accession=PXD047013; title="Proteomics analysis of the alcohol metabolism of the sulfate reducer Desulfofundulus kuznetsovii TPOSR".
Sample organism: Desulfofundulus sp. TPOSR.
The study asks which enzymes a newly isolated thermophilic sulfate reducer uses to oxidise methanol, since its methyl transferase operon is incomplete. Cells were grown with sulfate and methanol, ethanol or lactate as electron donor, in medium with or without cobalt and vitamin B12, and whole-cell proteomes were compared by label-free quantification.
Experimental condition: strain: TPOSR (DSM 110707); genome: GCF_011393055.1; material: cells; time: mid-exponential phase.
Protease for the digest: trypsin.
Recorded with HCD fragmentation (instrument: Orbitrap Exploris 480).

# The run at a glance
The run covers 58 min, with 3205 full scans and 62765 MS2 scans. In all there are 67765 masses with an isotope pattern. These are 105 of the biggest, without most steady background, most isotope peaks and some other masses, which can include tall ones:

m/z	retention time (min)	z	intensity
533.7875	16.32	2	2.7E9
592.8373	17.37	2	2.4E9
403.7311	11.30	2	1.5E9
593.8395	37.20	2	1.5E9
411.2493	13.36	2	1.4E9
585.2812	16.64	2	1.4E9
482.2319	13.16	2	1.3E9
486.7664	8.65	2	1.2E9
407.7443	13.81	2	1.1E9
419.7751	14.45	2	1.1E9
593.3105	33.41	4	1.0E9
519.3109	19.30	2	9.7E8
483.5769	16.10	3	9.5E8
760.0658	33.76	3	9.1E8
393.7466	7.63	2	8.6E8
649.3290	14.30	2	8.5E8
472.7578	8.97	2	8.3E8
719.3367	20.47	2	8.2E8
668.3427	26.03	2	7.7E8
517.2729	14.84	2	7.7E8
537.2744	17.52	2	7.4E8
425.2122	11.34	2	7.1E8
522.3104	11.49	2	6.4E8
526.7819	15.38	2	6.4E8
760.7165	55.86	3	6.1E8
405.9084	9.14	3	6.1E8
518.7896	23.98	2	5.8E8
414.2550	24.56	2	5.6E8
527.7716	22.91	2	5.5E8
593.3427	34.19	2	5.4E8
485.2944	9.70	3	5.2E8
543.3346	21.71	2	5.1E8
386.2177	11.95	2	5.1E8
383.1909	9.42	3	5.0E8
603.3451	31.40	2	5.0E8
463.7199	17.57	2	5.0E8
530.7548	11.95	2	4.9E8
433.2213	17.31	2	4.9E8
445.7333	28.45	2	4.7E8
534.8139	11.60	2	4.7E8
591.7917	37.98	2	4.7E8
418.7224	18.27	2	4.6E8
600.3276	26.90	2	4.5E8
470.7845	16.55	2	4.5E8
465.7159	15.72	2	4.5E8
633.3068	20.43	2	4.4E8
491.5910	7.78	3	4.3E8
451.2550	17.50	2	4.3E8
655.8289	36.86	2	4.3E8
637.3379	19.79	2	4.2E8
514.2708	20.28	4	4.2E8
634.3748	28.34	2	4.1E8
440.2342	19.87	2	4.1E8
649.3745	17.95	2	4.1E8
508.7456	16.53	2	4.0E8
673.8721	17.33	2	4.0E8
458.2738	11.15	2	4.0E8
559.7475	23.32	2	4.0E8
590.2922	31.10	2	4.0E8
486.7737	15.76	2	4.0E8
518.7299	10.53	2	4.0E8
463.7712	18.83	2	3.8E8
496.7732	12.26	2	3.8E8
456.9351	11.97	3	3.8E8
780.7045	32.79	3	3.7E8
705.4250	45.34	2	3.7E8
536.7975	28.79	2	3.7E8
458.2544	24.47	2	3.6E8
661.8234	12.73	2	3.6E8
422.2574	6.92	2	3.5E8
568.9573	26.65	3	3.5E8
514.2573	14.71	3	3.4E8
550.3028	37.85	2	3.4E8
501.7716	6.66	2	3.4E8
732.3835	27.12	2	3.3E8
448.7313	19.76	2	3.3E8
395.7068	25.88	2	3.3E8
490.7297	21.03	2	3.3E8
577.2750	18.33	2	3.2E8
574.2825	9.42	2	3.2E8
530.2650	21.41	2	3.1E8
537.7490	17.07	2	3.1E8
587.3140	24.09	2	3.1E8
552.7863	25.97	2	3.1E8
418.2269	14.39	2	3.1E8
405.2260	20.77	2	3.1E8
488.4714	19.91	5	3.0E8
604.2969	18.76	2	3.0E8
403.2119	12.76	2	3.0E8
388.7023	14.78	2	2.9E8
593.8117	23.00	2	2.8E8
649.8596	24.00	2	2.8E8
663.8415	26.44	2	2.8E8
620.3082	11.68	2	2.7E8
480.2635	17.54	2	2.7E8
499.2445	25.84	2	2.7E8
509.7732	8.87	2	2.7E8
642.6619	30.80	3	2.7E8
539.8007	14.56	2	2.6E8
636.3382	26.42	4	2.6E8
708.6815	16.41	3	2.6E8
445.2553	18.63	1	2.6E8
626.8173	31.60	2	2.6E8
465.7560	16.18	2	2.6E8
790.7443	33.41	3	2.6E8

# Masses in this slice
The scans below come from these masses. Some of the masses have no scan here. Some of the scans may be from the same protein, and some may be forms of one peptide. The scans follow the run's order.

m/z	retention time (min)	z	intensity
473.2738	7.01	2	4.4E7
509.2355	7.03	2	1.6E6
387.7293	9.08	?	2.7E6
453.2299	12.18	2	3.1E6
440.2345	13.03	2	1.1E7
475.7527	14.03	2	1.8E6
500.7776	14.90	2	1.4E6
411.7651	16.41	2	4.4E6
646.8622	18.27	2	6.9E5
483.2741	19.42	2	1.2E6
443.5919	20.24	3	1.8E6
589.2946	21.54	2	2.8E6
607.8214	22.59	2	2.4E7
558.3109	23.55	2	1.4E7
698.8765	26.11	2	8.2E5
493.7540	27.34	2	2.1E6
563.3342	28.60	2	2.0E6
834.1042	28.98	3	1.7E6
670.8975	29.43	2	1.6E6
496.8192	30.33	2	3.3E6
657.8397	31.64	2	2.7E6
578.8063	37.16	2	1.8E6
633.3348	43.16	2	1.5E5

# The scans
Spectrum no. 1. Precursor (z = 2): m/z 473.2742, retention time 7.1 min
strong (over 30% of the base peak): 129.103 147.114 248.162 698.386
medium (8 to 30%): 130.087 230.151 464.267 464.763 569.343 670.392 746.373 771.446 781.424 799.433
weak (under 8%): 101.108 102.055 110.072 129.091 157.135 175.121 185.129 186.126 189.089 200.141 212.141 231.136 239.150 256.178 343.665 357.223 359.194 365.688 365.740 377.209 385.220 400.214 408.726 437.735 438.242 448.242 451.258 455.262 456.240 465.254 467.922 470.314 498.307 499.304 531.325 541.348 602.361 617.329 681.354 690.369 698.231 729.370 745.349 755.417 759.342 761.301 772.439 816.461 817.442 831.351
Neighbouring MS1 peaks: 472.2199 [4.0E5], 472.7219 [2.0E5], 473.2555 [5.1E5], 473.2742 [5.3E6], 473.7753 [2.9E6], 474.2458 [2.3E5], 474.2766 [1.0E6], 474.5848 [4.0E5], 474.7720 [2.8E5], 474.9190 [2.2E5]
Peptide matches:
1. VREIAETK 99%
From: Large ribosomal subunit protein uL11 (rplK, A0A1M6LZB5, Desulfofundulus thermosubterraneus)
Fragment annotation:
mz,ion
101.108,imm. K
102.055,imm. E
129.103,y1-H2O
130.087,y1-NH3
147.114,y1
157.135,IA-CO internal
185.129,IA internal
230.151,y2-H2O
231.136,y2-NH3
239.150,b2-NH3
248.162,y2
256.178,b2
357.223,a3
359.194,y3-H2O
385.220,b3
448.242,y4
464.267,p-H2O++
464.763,p-NH3++
470.314,a4
498.307,b4
541.348,a5
569.343,b5
670.392,a6
681.354,b6-NH3
690.369,y6
698.386,b6
781.424,b7-H2O
799.433,b7

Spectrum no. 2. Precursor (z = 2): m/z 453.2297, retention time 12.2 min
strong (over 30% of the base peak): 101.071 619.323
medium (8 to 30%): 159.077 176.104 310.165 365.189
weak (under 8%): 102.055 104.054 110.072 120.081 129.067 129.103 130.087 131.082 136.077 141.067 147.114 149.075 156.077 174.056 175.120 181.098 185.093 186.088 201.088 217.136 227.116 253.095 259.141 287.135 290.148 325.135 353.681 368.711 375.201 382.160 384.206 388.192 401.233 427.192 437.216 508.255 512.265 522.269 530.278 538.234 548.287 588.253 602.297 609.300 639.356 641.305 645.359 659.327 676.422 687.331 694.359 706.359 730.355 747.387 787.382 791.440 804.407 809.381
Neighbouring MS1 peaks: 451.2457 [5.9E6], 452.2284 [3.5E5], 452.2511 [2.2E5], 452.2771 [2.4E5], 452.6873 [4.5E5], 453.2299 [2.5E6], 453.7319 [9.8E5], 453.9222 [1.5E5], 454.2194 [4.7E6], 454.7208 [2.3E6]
Peptide matches:
1. TGQPFREA 99%
From: Heterodisulfide reductase subunit C (SAMN02745219_00922, A0A1M6DI86, Desulfofundulus thermosubterraneus)
Fragment annotation:
mz,ion
101.071,imm. Q
102.055,imm. E
120.081,imm. F
131.082,a2
141.067,b2-H2O
159.077,b2
186.088,GQ internal
201.088,y2-H2O
259.141,a3
287.135,b3
310.165,y5++
365.189,y6-H2O++
375.201,y3
401.233,PFR internal
522.269,y4
530.278,PFRE internal
602.297,y5-NH3
619.323,y5
730.355,y6-NH3
747.387,y6
787.382,y7-NH3
804.407,y7

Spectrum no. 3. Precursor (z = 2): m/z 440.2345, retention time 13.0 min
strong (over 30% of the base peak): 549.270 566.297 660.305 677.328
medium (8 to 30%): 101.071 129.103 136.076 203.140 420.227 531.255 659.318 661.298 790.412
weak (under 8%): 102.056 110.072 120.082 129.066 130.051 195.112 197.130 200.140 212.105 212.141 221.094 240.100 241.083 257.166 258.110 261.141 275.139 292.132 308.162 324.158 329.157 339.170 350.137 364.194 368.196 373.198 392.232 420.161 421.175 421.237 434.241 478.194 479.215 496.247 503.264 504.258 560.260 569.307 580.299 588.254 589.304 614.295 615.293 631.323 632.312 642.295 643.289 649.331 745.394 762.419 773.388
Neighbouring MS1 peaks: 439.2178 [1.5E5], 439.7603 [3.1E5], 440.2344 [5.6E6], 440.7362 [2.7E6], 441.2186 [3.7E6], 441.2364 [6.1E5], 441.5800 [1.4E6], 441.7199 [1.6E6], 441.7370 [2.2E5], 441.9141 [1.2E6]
Peptide matches:
1. KAGYEQIA 98%
From: Rubrerythrin (SAMN02745219_03239, A0A1M6LTK3, Desulfofundulus thermosubterraneus)
Fragment annotation:
mz,ion
101.071,imm. Q
102.056,imm. E
129.066,AG internal
136.076,imm. Y
200.140,b2
203.140,y2
221.094,GY internal
240.100,EQ-H2O internal
257.166,b3
258.110,EQ internal
275.139,b5++
292.132,AGY internal
339.170,b6++
350.137,GYE internal
392.232,a4
420.227,b4
421.175,YEQ internal
478.194,GYEQ internal
531.255,b5-H2O
549.270,b5
649.331,a6
659.318,b6-H2O
660.305,b6-NH3
677.328,b6
762.419,a7
773.388,b7-NH3
790.412,b7

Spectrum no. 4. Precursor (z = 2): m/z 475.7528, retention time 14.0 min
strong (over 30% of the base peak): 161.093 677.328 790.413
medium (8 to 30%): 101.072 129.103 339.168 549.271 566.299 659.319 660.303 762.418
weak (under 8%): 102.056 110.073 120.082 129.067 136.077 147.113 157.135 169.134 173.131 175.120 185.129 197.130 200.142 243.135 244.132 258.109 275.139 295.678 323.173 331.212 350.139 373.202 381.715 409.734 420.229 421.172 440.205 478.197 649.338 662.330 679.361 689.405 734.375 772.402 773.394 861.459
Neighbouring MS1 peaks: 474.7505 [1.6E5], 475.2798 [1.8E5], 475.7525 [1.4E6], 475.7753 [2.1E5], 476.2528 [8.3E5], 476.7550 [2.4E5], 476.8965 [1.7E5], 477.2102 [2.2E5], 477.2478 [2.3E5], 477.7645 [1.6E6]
Against scan 3, the neutral mass is about 71.04 Da heavier. The peaks in common include that scan's b2, b4, b5, b5++, b6, b6++ and b7.
Peptide matches:
1. KAGYEQIAA 99%
From: Rubrerythrin (SAMN02745219_03239, A0A1M6LTK3, Desulfofundulus thermosubterraneus)
Fragment annotation:
mz,ion
101.072,imm. Q
102.056,imm. E
129.067,AG internal
136.077,imm. Y
157.135,IA-CO internal
161.093,y2
185.129,IA internal
200.142,b2
258.109,EQ internal
275.139,b5++
339.168,b6++
350.139,GYE internal
420.229,b4
421.172,YEQ internal
478.197,GYEQ internal
549.271,b5
649.338,a6
659.319,b6-H2O
660.303,b6-NH3
677.328,b6
762.418,a7
772.402,b7-H2O
773.394,b7-NH3
790.413,b7
861.459,b8

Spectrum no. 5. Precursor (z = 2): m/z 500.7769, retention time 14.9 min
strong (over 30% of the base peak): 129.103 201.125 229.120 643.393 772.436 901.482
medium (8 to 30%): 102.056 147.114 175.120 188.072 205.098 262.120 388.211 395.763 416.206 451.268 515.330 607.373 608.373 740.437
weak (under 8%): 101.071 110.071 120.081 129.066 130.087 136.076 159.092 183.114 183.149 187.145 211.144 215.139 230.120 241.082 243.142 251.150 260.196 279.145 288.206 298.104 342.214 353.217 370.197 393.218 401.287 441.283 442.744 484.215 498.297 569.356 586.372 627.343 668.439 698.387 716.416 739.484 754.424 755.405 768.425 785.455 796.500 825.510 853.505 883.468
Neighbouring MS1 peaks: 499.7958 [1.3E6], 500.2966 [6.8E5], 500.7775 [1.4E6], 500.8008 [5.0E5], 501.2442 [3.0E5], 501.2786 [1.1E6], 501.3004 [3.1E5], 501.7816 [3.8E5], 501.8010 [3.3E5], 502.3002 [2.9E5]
Peptide matches:
1. VEEGANIIR 99%
From: Pyridoxal phosphate homeostasis protein (SAMN02745219_00665, A0A1M6CFQ8, Desulfofundulus thermosubterraneus)
Fragment annotation:
mz,ion
101.071,GA-CO internal
102.056,imm. E
129.066,GA internal
175.120,y1
201.125,a2
229.120,b2
288.206,y2
401.287,y3
498.297,y4-NH3
515.330,y4
586.372,y5
643.393,y6
754.424,y7-H2O
755.405,y7-NH3
772.436,y7
883.468,y8-H2O
901.482,y8

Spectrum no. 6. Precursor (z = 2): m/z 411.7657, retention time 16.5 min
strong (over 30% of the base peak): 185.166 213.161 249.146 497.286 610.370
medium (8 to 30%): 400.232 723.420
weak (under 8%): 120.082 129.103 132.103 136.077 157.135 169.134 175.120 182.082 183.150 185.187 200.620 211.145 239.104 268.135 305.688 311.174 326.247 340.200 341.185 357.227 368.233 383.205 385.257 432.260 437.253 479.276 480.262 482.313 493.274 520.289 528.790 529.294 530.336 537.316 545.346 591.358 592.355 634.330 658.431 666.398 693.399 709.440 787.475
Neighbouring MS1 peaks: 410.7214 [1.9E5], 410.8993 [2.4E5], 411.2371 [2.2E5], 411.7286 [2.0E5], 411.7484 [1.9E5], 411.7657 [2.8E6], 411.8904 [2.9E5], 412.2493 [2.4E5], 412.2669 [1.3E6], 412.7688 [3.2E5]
Peptide matches:
1. VLIPPGAR 75%
From: DUF3006 domain-containing protein (SAMN02745219_02542, A0A1M6J9G8, Desulfofundulus thermosubterraneus), if the peptide is right
Fragment annotation:
mz,ion
175.120,y1
183.150,IP-CO internal
185.166,a2
200.620,y4++
211.145,IP internal
213.161,b2
249.146,y5++
305.688,y6++
326.247,b3
383.205,y4-NH3
400.232,y4
480.262,y5-NH3
497.286,y5
610.370,y6

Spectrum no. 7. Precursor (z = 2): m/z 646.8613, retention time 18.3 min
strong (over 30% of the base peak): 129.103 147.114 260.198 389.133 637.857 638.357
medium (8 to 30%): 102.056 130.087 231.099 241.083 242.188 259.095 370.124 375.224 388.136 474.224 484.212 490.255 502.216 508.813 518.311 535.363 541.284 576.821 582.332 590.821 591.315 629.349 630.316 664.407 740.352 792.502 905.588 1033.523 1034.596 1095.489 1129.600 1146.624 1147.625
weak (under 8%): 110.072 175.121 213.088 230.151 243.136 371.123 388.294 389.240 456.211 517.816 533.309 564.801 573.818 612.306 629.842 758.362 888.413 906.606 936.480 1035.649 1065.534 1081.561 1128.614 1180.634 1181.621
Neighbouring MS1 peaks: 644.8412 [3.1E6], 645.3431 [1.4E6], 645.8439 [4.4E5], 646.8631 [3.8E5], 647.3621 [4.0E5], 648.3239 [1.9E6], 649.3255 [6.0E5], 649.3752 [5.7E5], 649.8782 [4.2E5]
Peptide matches: no confident match

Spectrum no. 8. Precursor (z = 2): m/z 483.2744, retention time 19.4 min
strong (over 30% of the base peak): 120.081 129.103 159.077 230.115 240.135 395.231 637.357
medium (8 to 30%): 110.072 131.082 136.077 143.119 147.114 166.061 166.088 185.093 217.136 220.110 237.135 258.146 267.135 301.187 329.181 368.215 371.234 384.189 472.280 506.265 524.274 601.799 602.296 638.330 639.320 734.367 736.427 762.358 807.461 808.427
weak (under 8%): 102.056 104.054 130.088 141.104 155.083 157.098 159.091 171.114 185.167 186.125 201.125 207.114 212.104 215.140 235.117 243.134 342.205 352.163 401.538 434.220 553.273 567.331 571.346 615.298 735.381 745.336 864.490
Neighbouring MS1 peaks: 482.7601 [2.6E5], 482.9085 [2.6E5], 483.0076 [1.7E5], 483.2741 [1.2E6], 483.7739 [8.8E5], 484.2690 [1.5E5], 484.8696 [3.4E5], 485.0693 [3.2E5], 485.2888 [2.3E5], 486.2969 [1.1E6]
Peptide matches:
1. TGAVIEKTF 90%
From: Elongation factor P (efp, A0A1M6GIG3, Desulfofundulus thermosubterraneus)
Fragment annotation:
mz,ion
102.056,imm. E
120.081,imm. F
131.082,a2
143.119,AV-CO internal
159.077,b2
166.088,y1
171.114,AV internal
212.104,b3-H2O
215.140,IE-CO internal
230.115,b3
240.135,EK-H2O internal
243.134,IE internal
258.146,EK internal
267.135,y2
301.187,a4
329.181,b4
342.205,VIE internal
395.231,y3
472.280,IEKT internal
506.265,y4-H2O
524.274,y4
637.357,y5
736.427,y6
807.461,y7
864.490,y8

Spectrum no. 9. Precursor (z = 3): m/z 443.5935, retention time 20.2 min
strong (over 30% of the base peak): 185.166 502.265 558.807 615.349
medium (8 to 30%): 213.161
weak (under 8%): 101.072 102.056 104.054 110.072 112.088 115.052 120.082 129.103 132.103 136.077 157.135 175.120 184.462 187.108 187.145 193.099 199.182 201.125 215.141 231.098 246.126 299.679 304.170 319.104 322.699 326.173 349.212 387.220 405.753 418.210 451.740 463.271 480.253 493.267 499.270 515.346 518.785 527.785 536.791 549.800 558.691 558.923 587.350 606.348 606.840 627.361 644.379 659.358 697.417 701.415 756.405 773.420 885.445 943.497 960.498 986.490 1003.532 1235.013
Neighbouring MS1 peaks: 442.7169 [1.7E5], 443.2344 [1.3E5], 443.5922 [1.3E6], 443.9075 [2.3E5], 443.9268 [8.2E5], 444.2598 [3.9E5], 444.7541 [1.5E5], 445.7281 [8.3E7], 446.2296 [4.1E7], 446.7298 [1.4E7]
Peptide matches:
1. VLITEEEIARR 99%
From: Hypoxanthine phosphoribosyltransferase (SAMN02745219_02441, A0A1M6IW22, Desulfofundulus thermosubterraneus)
Fragment annotation:
mz,ion
102.056,imm. E
112.088,imm. R-NH3
175.120,y1
185.166,a2
187.145,IT-CO internal
213.161,b2
215.141,IT internal
231.098,TE internal
322.699,y5++
387.220,y6++
451.740,y7++
493.267,y8-H2O++
502.265,y8++
515.346,y4
549.800,y9-H2O++
558.807,y9++
606.348,y10-H2O++
606.840,y10-NH3++
615.349,y10++
627.361,y5-NH3
644.379,y5
756.405,y6-NH3
773.420,y6
885.445,y7-NH3
986.490,y8-NH3
1003.532,y8

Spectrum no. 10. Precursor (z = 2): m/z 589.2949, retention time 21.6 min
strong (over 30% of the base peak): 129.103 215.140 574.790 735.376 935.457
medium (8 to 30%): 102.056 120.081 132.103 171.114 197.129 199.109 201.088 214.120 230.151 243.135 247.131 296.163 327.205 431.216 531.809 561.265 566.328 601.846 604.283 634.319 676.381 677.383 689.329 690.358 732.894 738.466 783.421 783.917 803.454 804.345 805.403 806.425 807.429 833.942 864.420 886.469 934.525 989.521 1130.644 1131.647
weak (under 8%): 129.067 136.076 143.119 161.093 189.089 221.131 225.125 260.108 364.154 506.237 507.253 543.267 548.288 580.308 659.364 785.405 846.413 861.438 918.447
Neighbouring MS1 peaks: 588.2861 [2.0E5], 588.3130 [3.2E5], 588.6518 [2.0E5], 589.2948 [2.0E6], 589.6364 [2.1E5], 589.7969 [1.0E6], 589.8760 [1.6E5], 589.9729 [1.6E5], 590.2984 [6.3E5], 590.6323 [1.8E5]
Peptide matches:
1. EIAETKMQDL 99%
From: Large ribosomal subunit protein uL11 (rplK, A0A1M6LZB5, Desulfofundulus thermosubterraneus)
Fragment annotation:
mz,ion
102.056,a1
132.103,y1
215.140,a2
225.125,b2-H2O
243.135,b2
247.131,y2
296.163,b3-H2O
506.237,y4
634.319,y5
735.376,y6
846.413,y7-H2O
864.420,y7
935.457,y8

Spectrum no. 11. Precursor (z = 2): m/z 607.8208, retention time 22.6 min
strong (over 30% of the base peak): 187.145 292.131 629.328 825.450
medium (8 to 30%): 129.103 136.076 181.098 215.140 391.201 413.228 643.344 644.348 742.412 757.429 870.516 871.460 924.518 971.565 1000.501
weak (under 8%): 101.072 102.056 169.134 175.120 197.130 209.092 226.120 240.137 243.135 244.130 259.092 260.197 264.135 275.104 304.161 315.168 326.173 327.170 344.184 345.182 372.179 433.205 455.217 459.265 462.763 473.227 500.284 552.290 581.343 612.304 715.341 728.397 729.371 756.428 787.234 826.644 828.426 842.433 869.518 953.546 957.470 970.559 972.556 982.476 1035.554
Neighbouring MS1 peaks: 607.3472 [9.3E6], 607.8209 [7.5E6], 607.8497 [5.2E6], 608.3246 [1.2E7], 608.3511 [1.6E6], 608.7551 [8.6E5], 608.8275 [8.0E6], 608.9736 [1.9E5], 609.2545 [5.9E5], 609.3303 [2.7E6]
Peptide matches:
1. TLEELPVEER 99%
From: 4Fe-4S dicluster domain-containing protein (SAMN02745219_00917, A0A1M6DHE3, Desulfofundulus thermosubterraneus)
Fragment annotation:
mz,ion
102.056,imm. E
175.120,y1
187.145,a2
197.130,b2-H2O
215.140,b2
304.161,y2
315.168,y5++
326.173,b3-H2O
344.184,b3
372.179,LEE internal
433.205,y3
455.217,b4-H2O
473.227,b4
612.304,y5-NH3
629.328,y5
742.412,y6
871.460,y7
1000.501,y8

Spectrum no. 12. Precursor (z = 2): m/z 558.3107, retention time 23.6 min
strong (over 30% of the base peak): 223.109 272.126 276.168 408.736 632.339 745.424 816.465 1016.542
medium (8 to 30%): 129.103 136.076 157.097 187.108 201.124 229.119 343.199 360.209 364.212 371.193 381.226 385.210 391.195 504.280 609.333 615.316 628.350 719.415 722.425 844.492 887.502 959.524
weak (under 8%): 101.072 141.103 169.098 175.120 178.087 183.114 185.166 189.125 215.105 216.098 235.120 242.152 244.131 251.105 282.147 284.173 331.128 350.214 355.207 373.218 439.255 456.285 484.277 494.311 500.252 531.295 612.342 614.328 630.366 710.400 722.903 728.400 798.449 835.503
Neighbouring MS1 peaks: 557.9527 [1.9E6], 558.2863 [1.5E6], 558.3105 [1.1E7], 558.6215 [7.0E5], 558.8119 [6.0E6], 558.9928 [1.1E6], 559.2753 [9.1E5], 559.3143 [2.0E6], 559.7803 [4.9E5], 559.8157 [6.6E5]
Peptide matches:
1. VGDVLQIDTR 99%
From: Elongation factor P (efp, A0A1M6GIG3, Desulfofundulus thermosubterraneus)
Fragment annotation:
mz,ion
101.072,imm. Q
129.103,a2
157.097,b2
175.120,y1
187.108,DV-CO internal
201.124,ID-CO internal
215.105,DV internal
229.119,ID internal
242.152,LQ internal
244.131,a3
272.126,b3
276.168,y2
343.199,a4
364.212,y6-H2O++
371.193,b4
373.218,y6++
385.210,GDVL internal
391.195,y3
456.285,a5
484.277,b5
504.280,y4
612.342,b6
614.328,y5-H2O
615.316,y5-NH3
632.339,y5
728.400,y6-NH3
745.424,y6
844.492,y7
959.524,y8
1016.542,y9

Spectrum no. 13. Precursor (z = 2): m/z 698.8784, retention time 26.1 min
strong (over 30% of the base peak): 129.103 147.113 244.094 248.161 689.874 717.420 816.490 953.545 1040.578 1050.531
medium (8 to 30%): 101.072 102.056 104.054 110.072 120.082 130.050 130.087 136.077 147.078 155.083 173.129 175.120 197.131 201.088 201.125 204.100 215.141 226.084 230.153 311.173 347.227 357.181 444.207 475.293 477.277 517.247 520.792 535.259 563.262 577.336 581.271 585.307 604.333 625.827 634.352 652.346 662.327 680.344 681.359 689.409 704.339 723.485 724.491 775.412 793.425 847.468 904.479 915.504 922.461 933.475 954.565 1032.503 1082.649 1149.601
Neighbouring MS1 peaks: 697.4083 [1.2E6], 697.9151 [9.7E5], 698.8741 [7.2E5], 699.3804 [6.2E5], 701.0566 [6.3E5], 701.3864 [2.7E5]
Peptide matches:
1. ENLSHVIEQVTK 99%
From: Pyridoxal phosphate homeostasis protein (SAMN02745219_00665, A0A1M6CFQ8, Desulfofundulus thermosubterraneus)
Fragment annotation:
mz,ion
101.072,imm. Q
102.056,a1
110.072,imm. H
129.103,y1-H2O
130.087,y1-NH3
147.113,y1
173.129,LS-CO internal
201.125,LS internal
226.084,b2-H2O
230.153,y2-H2O
244.094,b2
248.161,y2
347.227,y3
357.181,b3
444.207,b4
475.293,y4
477.277,y8++
517.247,b9-NH3++
520.792,y9++
563.262,b5-H2O
577.336,y10++
581.271,b5
604.333,y5
625.827,b11++
634.352,y11++
652.346,a6
662.327,b6-H2O
680.344,b6
689.874,p-H2O++
717.420,y6
775.412,b7-H2O
793.425,b7
816.490,y7
922.461,b8
953.545,y8
1032.503,b9-H2O
1040.578,y9
1050.531,b9
1149.601,b10

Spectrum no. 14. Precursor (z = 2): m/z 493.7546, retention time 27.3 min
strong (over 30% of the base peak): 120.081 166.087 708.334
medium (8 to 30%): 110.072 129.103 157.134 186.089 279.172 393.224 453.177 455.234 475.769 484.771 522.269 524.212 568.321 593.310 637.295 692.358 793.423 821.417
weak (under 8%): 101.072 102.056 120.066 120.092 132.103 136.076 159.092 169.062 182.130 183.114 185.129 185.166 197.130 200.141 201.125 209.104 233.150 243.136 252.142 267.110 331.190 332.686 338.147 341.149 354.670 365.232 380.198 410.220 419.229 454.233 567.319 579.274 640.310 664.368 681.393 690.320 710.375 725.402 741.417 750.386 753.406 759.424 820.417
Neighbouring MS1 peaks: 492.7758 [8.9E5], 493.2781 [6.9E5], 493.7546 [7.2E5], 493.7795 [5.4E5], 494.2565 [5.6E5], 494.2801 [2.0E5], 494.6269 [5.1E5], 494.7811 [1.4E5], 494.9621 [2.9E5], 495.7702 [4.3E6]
Peptide matches:
1. ALAHEADLF 99%
From: short-chain-enoyl-CoA hydratase (SAMN02745219_02857, A0A1M6KEN0, Desulfofundulus thermosubterraneus)
Fragment annotation:
mz,ion
102.056,imm. E
110.072,imm. H
120.081,imm. F
157.134,a2
166.087,y1
185.129,b2
209.104,AH internal
267.110,HE internal
279.172,y2
338.147,AHE internal
354.670,b7++
365.232,a4
393.224,b4
453.177,HEAD internal
522.269,b5
593.310,b6
690.320,b7-H2O
708.334,b7
793.423,a8
821.417,b8

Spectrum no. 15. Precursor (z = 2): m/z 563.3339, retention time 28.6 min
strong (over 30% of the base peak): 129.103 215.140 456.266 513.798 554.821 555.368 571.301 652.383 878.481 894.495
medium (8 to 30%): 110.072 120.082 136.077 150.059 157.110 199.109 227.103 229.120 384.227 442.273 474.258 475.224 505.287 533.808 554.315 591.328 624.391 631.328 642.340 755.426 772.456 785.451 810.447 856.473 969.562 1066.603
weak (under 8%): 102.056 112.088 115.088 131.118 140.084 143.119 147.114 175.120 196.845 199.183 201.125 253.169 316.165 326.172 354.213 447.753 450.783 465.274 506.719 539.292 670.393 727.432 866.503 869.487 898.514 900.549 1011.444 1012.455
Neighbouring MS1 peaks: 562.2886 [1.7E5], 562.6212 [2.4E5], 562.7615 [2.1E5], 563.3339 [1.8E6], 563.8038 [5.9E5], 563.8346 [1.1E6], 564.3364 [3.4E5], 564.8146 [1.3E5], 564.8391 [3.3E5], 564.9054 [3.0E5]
Peptide matches:
1. RLWDALRPV 99%
From: Sporulation-control protein (SAMN02745219_00690, A0A1M6CIJ0, Desulfofundulus thermosubterraneus)
Fragment annotation:
mz,ion
112.088,imm. R-NH3
215.140,y2
253.169,b2-NH3
354.213,y3-NH3
447.753,b7-NH3++
554.821,p-NH3++
555.368,y5
571.301,b4
642.340,b5
652.383,y6-H2O
670.393,y6
727.432,a6
755.426,b6
856.473,y7
894.495,b7-NH3
969.562,y8

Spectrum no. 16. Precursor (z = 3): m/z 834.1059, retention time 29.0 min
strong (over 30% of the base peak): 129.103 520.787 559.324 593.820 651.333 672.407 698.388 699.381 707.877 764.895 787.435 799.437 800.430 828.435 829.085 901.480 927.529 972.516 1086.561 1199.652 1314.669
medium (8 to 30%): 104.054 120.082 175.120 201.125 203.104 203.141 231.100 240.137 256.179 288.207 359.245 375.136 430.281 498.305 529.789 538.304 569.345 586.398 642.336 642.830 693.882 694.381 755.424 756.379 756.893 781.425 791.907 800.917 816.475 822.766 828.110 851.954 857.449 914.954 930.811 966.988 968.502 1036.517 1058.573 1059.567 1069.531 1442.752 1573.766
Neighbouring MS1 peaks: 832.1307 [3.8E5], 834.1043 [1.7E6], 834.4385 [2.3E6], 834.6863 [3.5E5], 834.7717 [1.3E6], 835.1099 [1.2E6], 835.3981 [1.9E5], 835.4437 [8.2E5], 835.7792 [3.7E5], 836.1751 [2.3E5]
Against scan 1, the neutral mass is about 1554.76 Da heavier. Recurring here: scan 1's b2, b4, b5, b6 and b7.
Peptide matches:
1. VREIAETKMQDLNANDIEAAIR 99%
From: Large ribosomal subunit protein uL11 (rplK, A0A1M6LZB5, Desulfofundulus thermosubterraneus)
Fragment annotation:
mz,ion
104.054,imm. M
120.082,b2-NH3++
175.120,y1
203.104,ET-CO internal
231.100,ET internal
256.179,b2
288.207,y2
359.245,y3
375.136,MQD internal
430.281,y4
498.305,b4
520.787,b9-H2O++
529.789,b9++
559.324,y5
569.345,b5
593.820,b10++
642.336,b11-H2O++
651.333,b11++
672.407,y6
698.388,b6
707.877,b12++
756.379,b13-NH3++
764.895,b13++
781.425,b7-H2O
787.435,y7
791.907,b14-NH3++
799.437,b7
828.110,p-H2O+++
828.435,p-NH3+++
901.480,y8
914.954,b16++
927.529,b8
972.516,y9
1058.573,b9
1059.567,b9 isotope
1069.531,y10-NH3
1086.561,y10
1199.652,y11
1314.669,y12
1573.766,y14

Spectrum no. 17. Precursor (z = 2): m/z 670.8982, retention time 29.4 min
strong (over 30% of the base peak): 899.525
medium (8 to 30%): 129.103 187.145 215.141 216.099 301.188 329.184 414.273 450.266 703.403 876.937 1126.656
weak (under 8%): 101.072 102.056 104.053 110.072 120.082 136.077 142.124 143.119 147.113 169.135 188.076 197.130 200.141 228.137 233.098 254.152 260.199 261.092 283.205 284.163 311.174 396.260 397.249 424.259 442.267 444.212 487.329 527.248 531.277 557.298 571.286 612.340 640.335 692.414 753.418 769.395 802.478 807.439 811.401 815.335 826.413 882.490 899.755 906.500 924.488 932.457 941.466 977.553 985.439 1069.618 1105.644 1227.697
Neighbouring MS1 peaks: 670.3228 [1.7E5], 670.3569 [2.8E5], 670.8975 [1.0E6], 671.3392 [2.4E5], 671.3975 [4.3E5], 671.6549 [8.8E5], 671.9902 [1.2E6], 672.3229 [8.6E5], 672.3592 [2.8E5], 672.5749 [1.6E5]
Peptide matches:
1. LTGGIPVSENLLK 99%
From: Malate/lactate/ureidoglycolate dehydrogenase, LDH2 family (SAMN02745219_00780, A0A1M6CWV7, Desulfofundulus thermosubterraneus)
Fragment annotation:
mz,ion
102.056,imm. E
129.103,y1-H2O
147.113,y1
187.145,a2
197.130,b2-H2O
200.141,NL-CO internal
215.141,b2
216.099,TGG internal
228.137,NL internal
254.152,b3-H2O
260.199,y2
284.163,PVS internal
301.188,a4
311.174,b4-H2O
329.184,b4
397.249,IPVS internal
414.273,a5
424.259,b5-H2O
442.267,b5
444.212,SENL internal
450.266,y8++
487.329,y4
527.248,PVSEN internal
640.335,PVSENL internal
703.403,y6
802.478,y7
882.490,y8-NH3
899.525,y8
1126.656,y11
1227.697,y12

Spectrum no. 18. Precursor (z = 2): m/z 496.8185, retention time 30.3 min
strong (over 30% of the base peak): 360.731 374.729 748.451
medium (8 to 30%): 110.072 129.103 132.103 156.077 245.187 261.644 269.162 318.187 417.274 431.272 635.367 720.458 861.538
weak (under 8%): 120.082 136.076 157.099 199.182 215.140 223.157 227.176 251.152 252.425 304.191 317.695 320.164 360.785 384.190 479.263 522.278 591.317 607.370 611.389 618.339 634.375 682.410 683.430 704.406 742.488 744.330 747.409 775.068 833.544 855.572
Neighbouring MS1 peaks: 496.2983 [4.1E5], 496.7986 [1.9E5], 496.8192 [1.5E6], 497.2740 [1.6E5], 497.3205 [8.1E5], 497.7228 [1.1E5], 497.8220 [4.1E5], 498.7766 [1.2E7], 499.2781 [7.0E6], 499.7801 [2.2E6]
Peptide matches:
1. HLRDILIL 99%
From: Hypoxanthine phosphoribosyltransferase (SAMN02745219_02441, A0A1M6IW22, Desulfofundulus thermosubterraneus)
Fragment annotation:
mz,ion
110.072,imm. H
132.103,y1
223.157,a2
227.176,y2-H2O
245.187,y2
251.152,b2
261.644,b4++
318.187,b5++
374.729,b6++
431.272,b7++
522.278,b4
607.370,a5
618.339,b5-NH3
635.367,b5
720.458,a6
742.488,y6
748.451,b6
833.544,a7
855.572,y7
861.538,b7

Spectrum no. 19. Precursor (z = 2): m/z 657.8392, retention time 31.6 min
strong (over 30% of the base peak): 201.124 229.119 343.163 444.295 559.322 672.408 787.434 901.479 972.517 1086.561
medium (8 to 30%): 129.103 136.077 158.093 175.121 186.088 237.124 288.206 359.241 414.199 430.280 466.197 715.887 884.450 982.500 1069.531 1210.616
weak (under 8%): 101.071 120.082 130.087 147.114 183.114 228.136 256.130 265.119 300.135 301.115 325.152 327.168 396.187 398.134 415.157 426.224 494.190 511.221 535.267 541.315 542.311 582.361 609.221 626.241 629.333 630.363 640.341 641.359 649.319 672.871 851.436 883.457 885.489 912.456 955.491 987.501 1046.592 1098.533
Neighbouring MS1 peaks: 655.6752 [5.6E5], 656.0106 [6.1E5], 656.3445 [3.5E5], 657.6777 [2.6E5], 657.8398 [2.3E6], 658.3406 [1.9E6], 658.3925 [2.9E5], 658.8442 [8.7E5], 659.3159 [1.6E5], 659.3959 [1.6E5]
Relative to scan 16, this peptide measures about 1185.63 Da lighter. The peaks in common include scan 16's y3, y4, y5, y6, y7, y8, y9 and y10.
Peptide matches:
1. DLNANDIEAAIR 99%
From: Large ribosomal subunit protein uL11 (rplK, A0A1M6LZB5, Desulfofundulus thermosubterraneus)
Fragment annotation:
mz,ion
158.093,y1-NH3
175.121,y1
186.088,NA internal
201.124,a2
228.136,LN internal
229.119,b2
288.206,y2
301.115,AND internal
325.152,b3-H2O
343.163,b3
359.241,y3
396.187,b4-H2O
414.199,b4
415.157,NAND internal
430.280,y4
511.221,b5-NH3
535.267,y10-NH3++
541.315,y5-H2O
559.322,y5
626.241,b6-NH3
649.319,p-NH3++
672.408,y6
787.434,y7
884.450,y8-NH3
901.479,y8
955.491,y9-NH3
972.517,y9
1069.531,y10-NH3
1086.561,y10

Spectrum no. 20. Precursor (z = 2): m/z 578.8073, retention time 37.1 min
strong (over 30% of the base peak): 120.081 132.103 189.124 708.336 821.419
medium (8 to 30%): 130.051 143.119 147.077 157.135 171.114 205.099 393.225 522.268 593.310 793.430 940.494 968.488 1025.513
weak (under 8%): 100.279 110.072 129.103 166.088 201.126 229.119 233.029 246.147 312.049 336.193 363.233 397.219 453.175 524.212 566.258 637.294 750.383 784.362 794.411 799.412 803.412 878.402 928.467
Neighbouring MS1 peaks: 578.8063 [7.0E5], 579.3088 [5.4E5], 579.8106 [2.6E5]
Relative to scan 14, the neutral mass is about 170.11 Da heavier. Shared peaks include that scan's b4, b5, b6, b7 and b8. Moved by the same mass: scan 14's y1 to 336.193 (y3 here).
Peptide matches:
1. ALAHEADLFGL 99%
From: short-chain-enoyl-CoA hydratase (SAMN02745219_02857, A0A1M6KEN0, Desulfofundulus thermosubterraneus)
Fragment annotation:
mz,ion
110.072,imm. H
120.081,imm. F
132.103,y1
157.135,a2
171.114,y2-H2O
189.124,y2
201.126,DL-CO internal
205.099,FG internal
229.119,DL internal
336.193,y3
393.225,b4
453.175,HEAD internal
522.268,b5
593.310,b6
708.336,b7
793.430,a8
803.412,b8-H2O
821.419,b8
940.494,a9
968.488,b9
1025.513,b10

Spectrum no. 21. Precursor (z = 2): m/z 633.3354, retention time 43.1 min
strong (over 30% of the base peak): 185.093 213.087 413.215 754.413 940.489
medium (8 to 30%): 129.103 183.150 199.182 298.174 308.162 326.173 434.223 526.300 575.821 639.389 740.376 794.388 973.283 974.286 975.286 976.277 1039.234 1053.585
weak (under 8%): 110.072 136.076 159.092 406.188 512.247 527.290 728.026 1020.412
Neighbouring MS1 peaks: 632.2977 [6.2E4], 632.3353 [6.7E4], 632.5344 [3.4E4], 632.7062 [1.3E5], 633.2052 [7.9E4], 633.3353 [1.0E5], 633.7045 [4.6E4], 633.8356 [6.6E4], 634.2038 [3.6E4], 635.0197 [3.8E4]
Peptide matches:
1. DPIWDLIHEK 99%
From: 4Fe-4S dicluster domain-containing protein (SAMN02745219_00970, A0A1M6DMA9, Desulfofundulus thermosubterraneus)
Fragment annotation:
mz,ion
110.072,imm. H
129.103,y1-H2O
159.092,imm. W
185.093,a2
213.087,b2
298.174,a3
308.162,b3-H2O
326.173,b3
413.215,y3
512.247,b4
526.300,y4
527.290,y8++
575.821,y9++
639.389,y5
754.413,y6
940.489,y7
1053.585,y8

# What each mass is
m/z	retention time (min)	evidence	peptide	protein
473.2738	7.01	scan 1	VREIAETK	rplK
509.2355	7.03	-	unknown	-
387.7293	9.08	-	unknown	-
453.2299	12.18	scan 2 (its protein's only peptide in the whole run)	TGQPFREA	Heterodisulfide reductase subunit C (A0A1M6DI86) (rests on one peptide)
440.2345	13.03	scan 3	KAGYEQIA	Rubrerythrin (A0A1M6LTK3)
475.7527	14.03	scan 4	KAGYEQIAA	Rubrerythrin (A0A1M6LTK3)
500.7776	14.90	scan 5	VEEGANIIR	Pyridoxal phosphate homeostasis protein (A0A1M6CFQ8)
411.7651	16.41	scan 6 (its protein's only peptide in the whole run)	VLIPPGAR (uncertain)	DUF3006 domain-containing protein (A0A1M6J9G8), if the peptide is right (rests on one peptide)
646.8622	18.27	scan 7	unknown	-
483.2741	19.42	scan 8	TGAVIEKTF	efp
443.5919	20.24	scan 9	VLITEEEIARR	Hypoxanthine phosphoribosyltransferase (A0A1M6IW22)
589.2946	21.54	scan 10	EIAETKMQDL	rplK
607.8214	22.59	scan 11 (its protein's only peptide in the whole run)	TLEELPVEER	4Fe-4S dicluster domain-containing protein (A0A1M6DHE3) (rests on one peptide)
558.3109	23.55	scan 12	VGDVLQIDTR	efp
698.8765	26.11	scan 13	ENLSHVIEQVTK	Pyridoxal phosphate homeostasis protein (A0A1M6CFQ8)
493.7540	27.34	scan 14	ALAHEADLF	short-chain-enoyl-CoA hydratase (A0A1M6KEN0)
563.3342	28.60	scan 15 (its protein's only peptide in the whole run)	RLWDALRPV	Sporulation-control protein (A0A1M6CIJ0) (rests on one peptide)
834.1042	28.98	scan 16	VREIAETKMQDLNANDIEAAIR	rplK
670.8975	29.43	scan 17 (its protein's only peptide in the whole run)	LTGGIPVSENLLK	Malate/lactate/ureidoglycolate dehydrogenase, LDH2 family (A0A1M6CWV7) (rests on one peptide)
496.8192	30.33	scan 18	HLRDILIL	Hypoxanthine phosphoribosyltransferase (A0A1M6IW22)
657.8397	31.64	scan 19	DLNANDIEAAIR	rplK
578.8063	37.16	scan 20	ALAHEADLFGL	short-chain-enoyl-CoA hydratase (A0A1M6KEN0)
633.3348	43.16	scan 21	DPIWDLIHEK	4Fe-4S dicluster domain-containing protein (A0A1M6DMA9)

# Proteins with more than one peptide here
- Scans 1, 10, 16 and 19: 4 peptides of Large ribosomal subunit protein uL11 (rplK, A0A1M6LZB5, Desulfofundulus thermosubterraneus). These scans cover residues 105-126 of its 142 residues.
- Scans 3 and 4: 2 peptides of Rubrerythrin (SAMN02745219_03239, A0A1M6LTK3, Desulfofundulus thermosubterraneus). These scans cover residues 36-44 of its 178 residues.
- Scans 5 and 13: 2 peptides of Pyridoxal phosphate homeostasis protein (SAMN02745219_00665, A0A1M6CFQ8, Desulfofundulus thermosubterraneus). These scans cover residues 5-16 and 209-217 of its 240 residues.
- Scans 8 and 12: 2 peptides of Elongation factor P (efp, A0A1M6GIG3, Desulfofundulus thermosubterraneus). These scans cover residues 46-54 and 168-177 of its 185 residues.
- Scans 9 and 18: 2 peptides of Hypoxanthine phosphoribosyltransferase (SAMN02745219_02441, A0A1M6IW22, Desulfofundulus thermosubterraneus). These scans cover residues 8-18 and 165-172 of its 185 residues.
- Scans 14 and 20: 2 peptides of short-chain-enoyl-CoA hydratase (SAMN02745219_02857, A0A1M6KEN0, Desulfofundulus thermosubterraneus). These scans cover residues 225-235 of its 260 residues.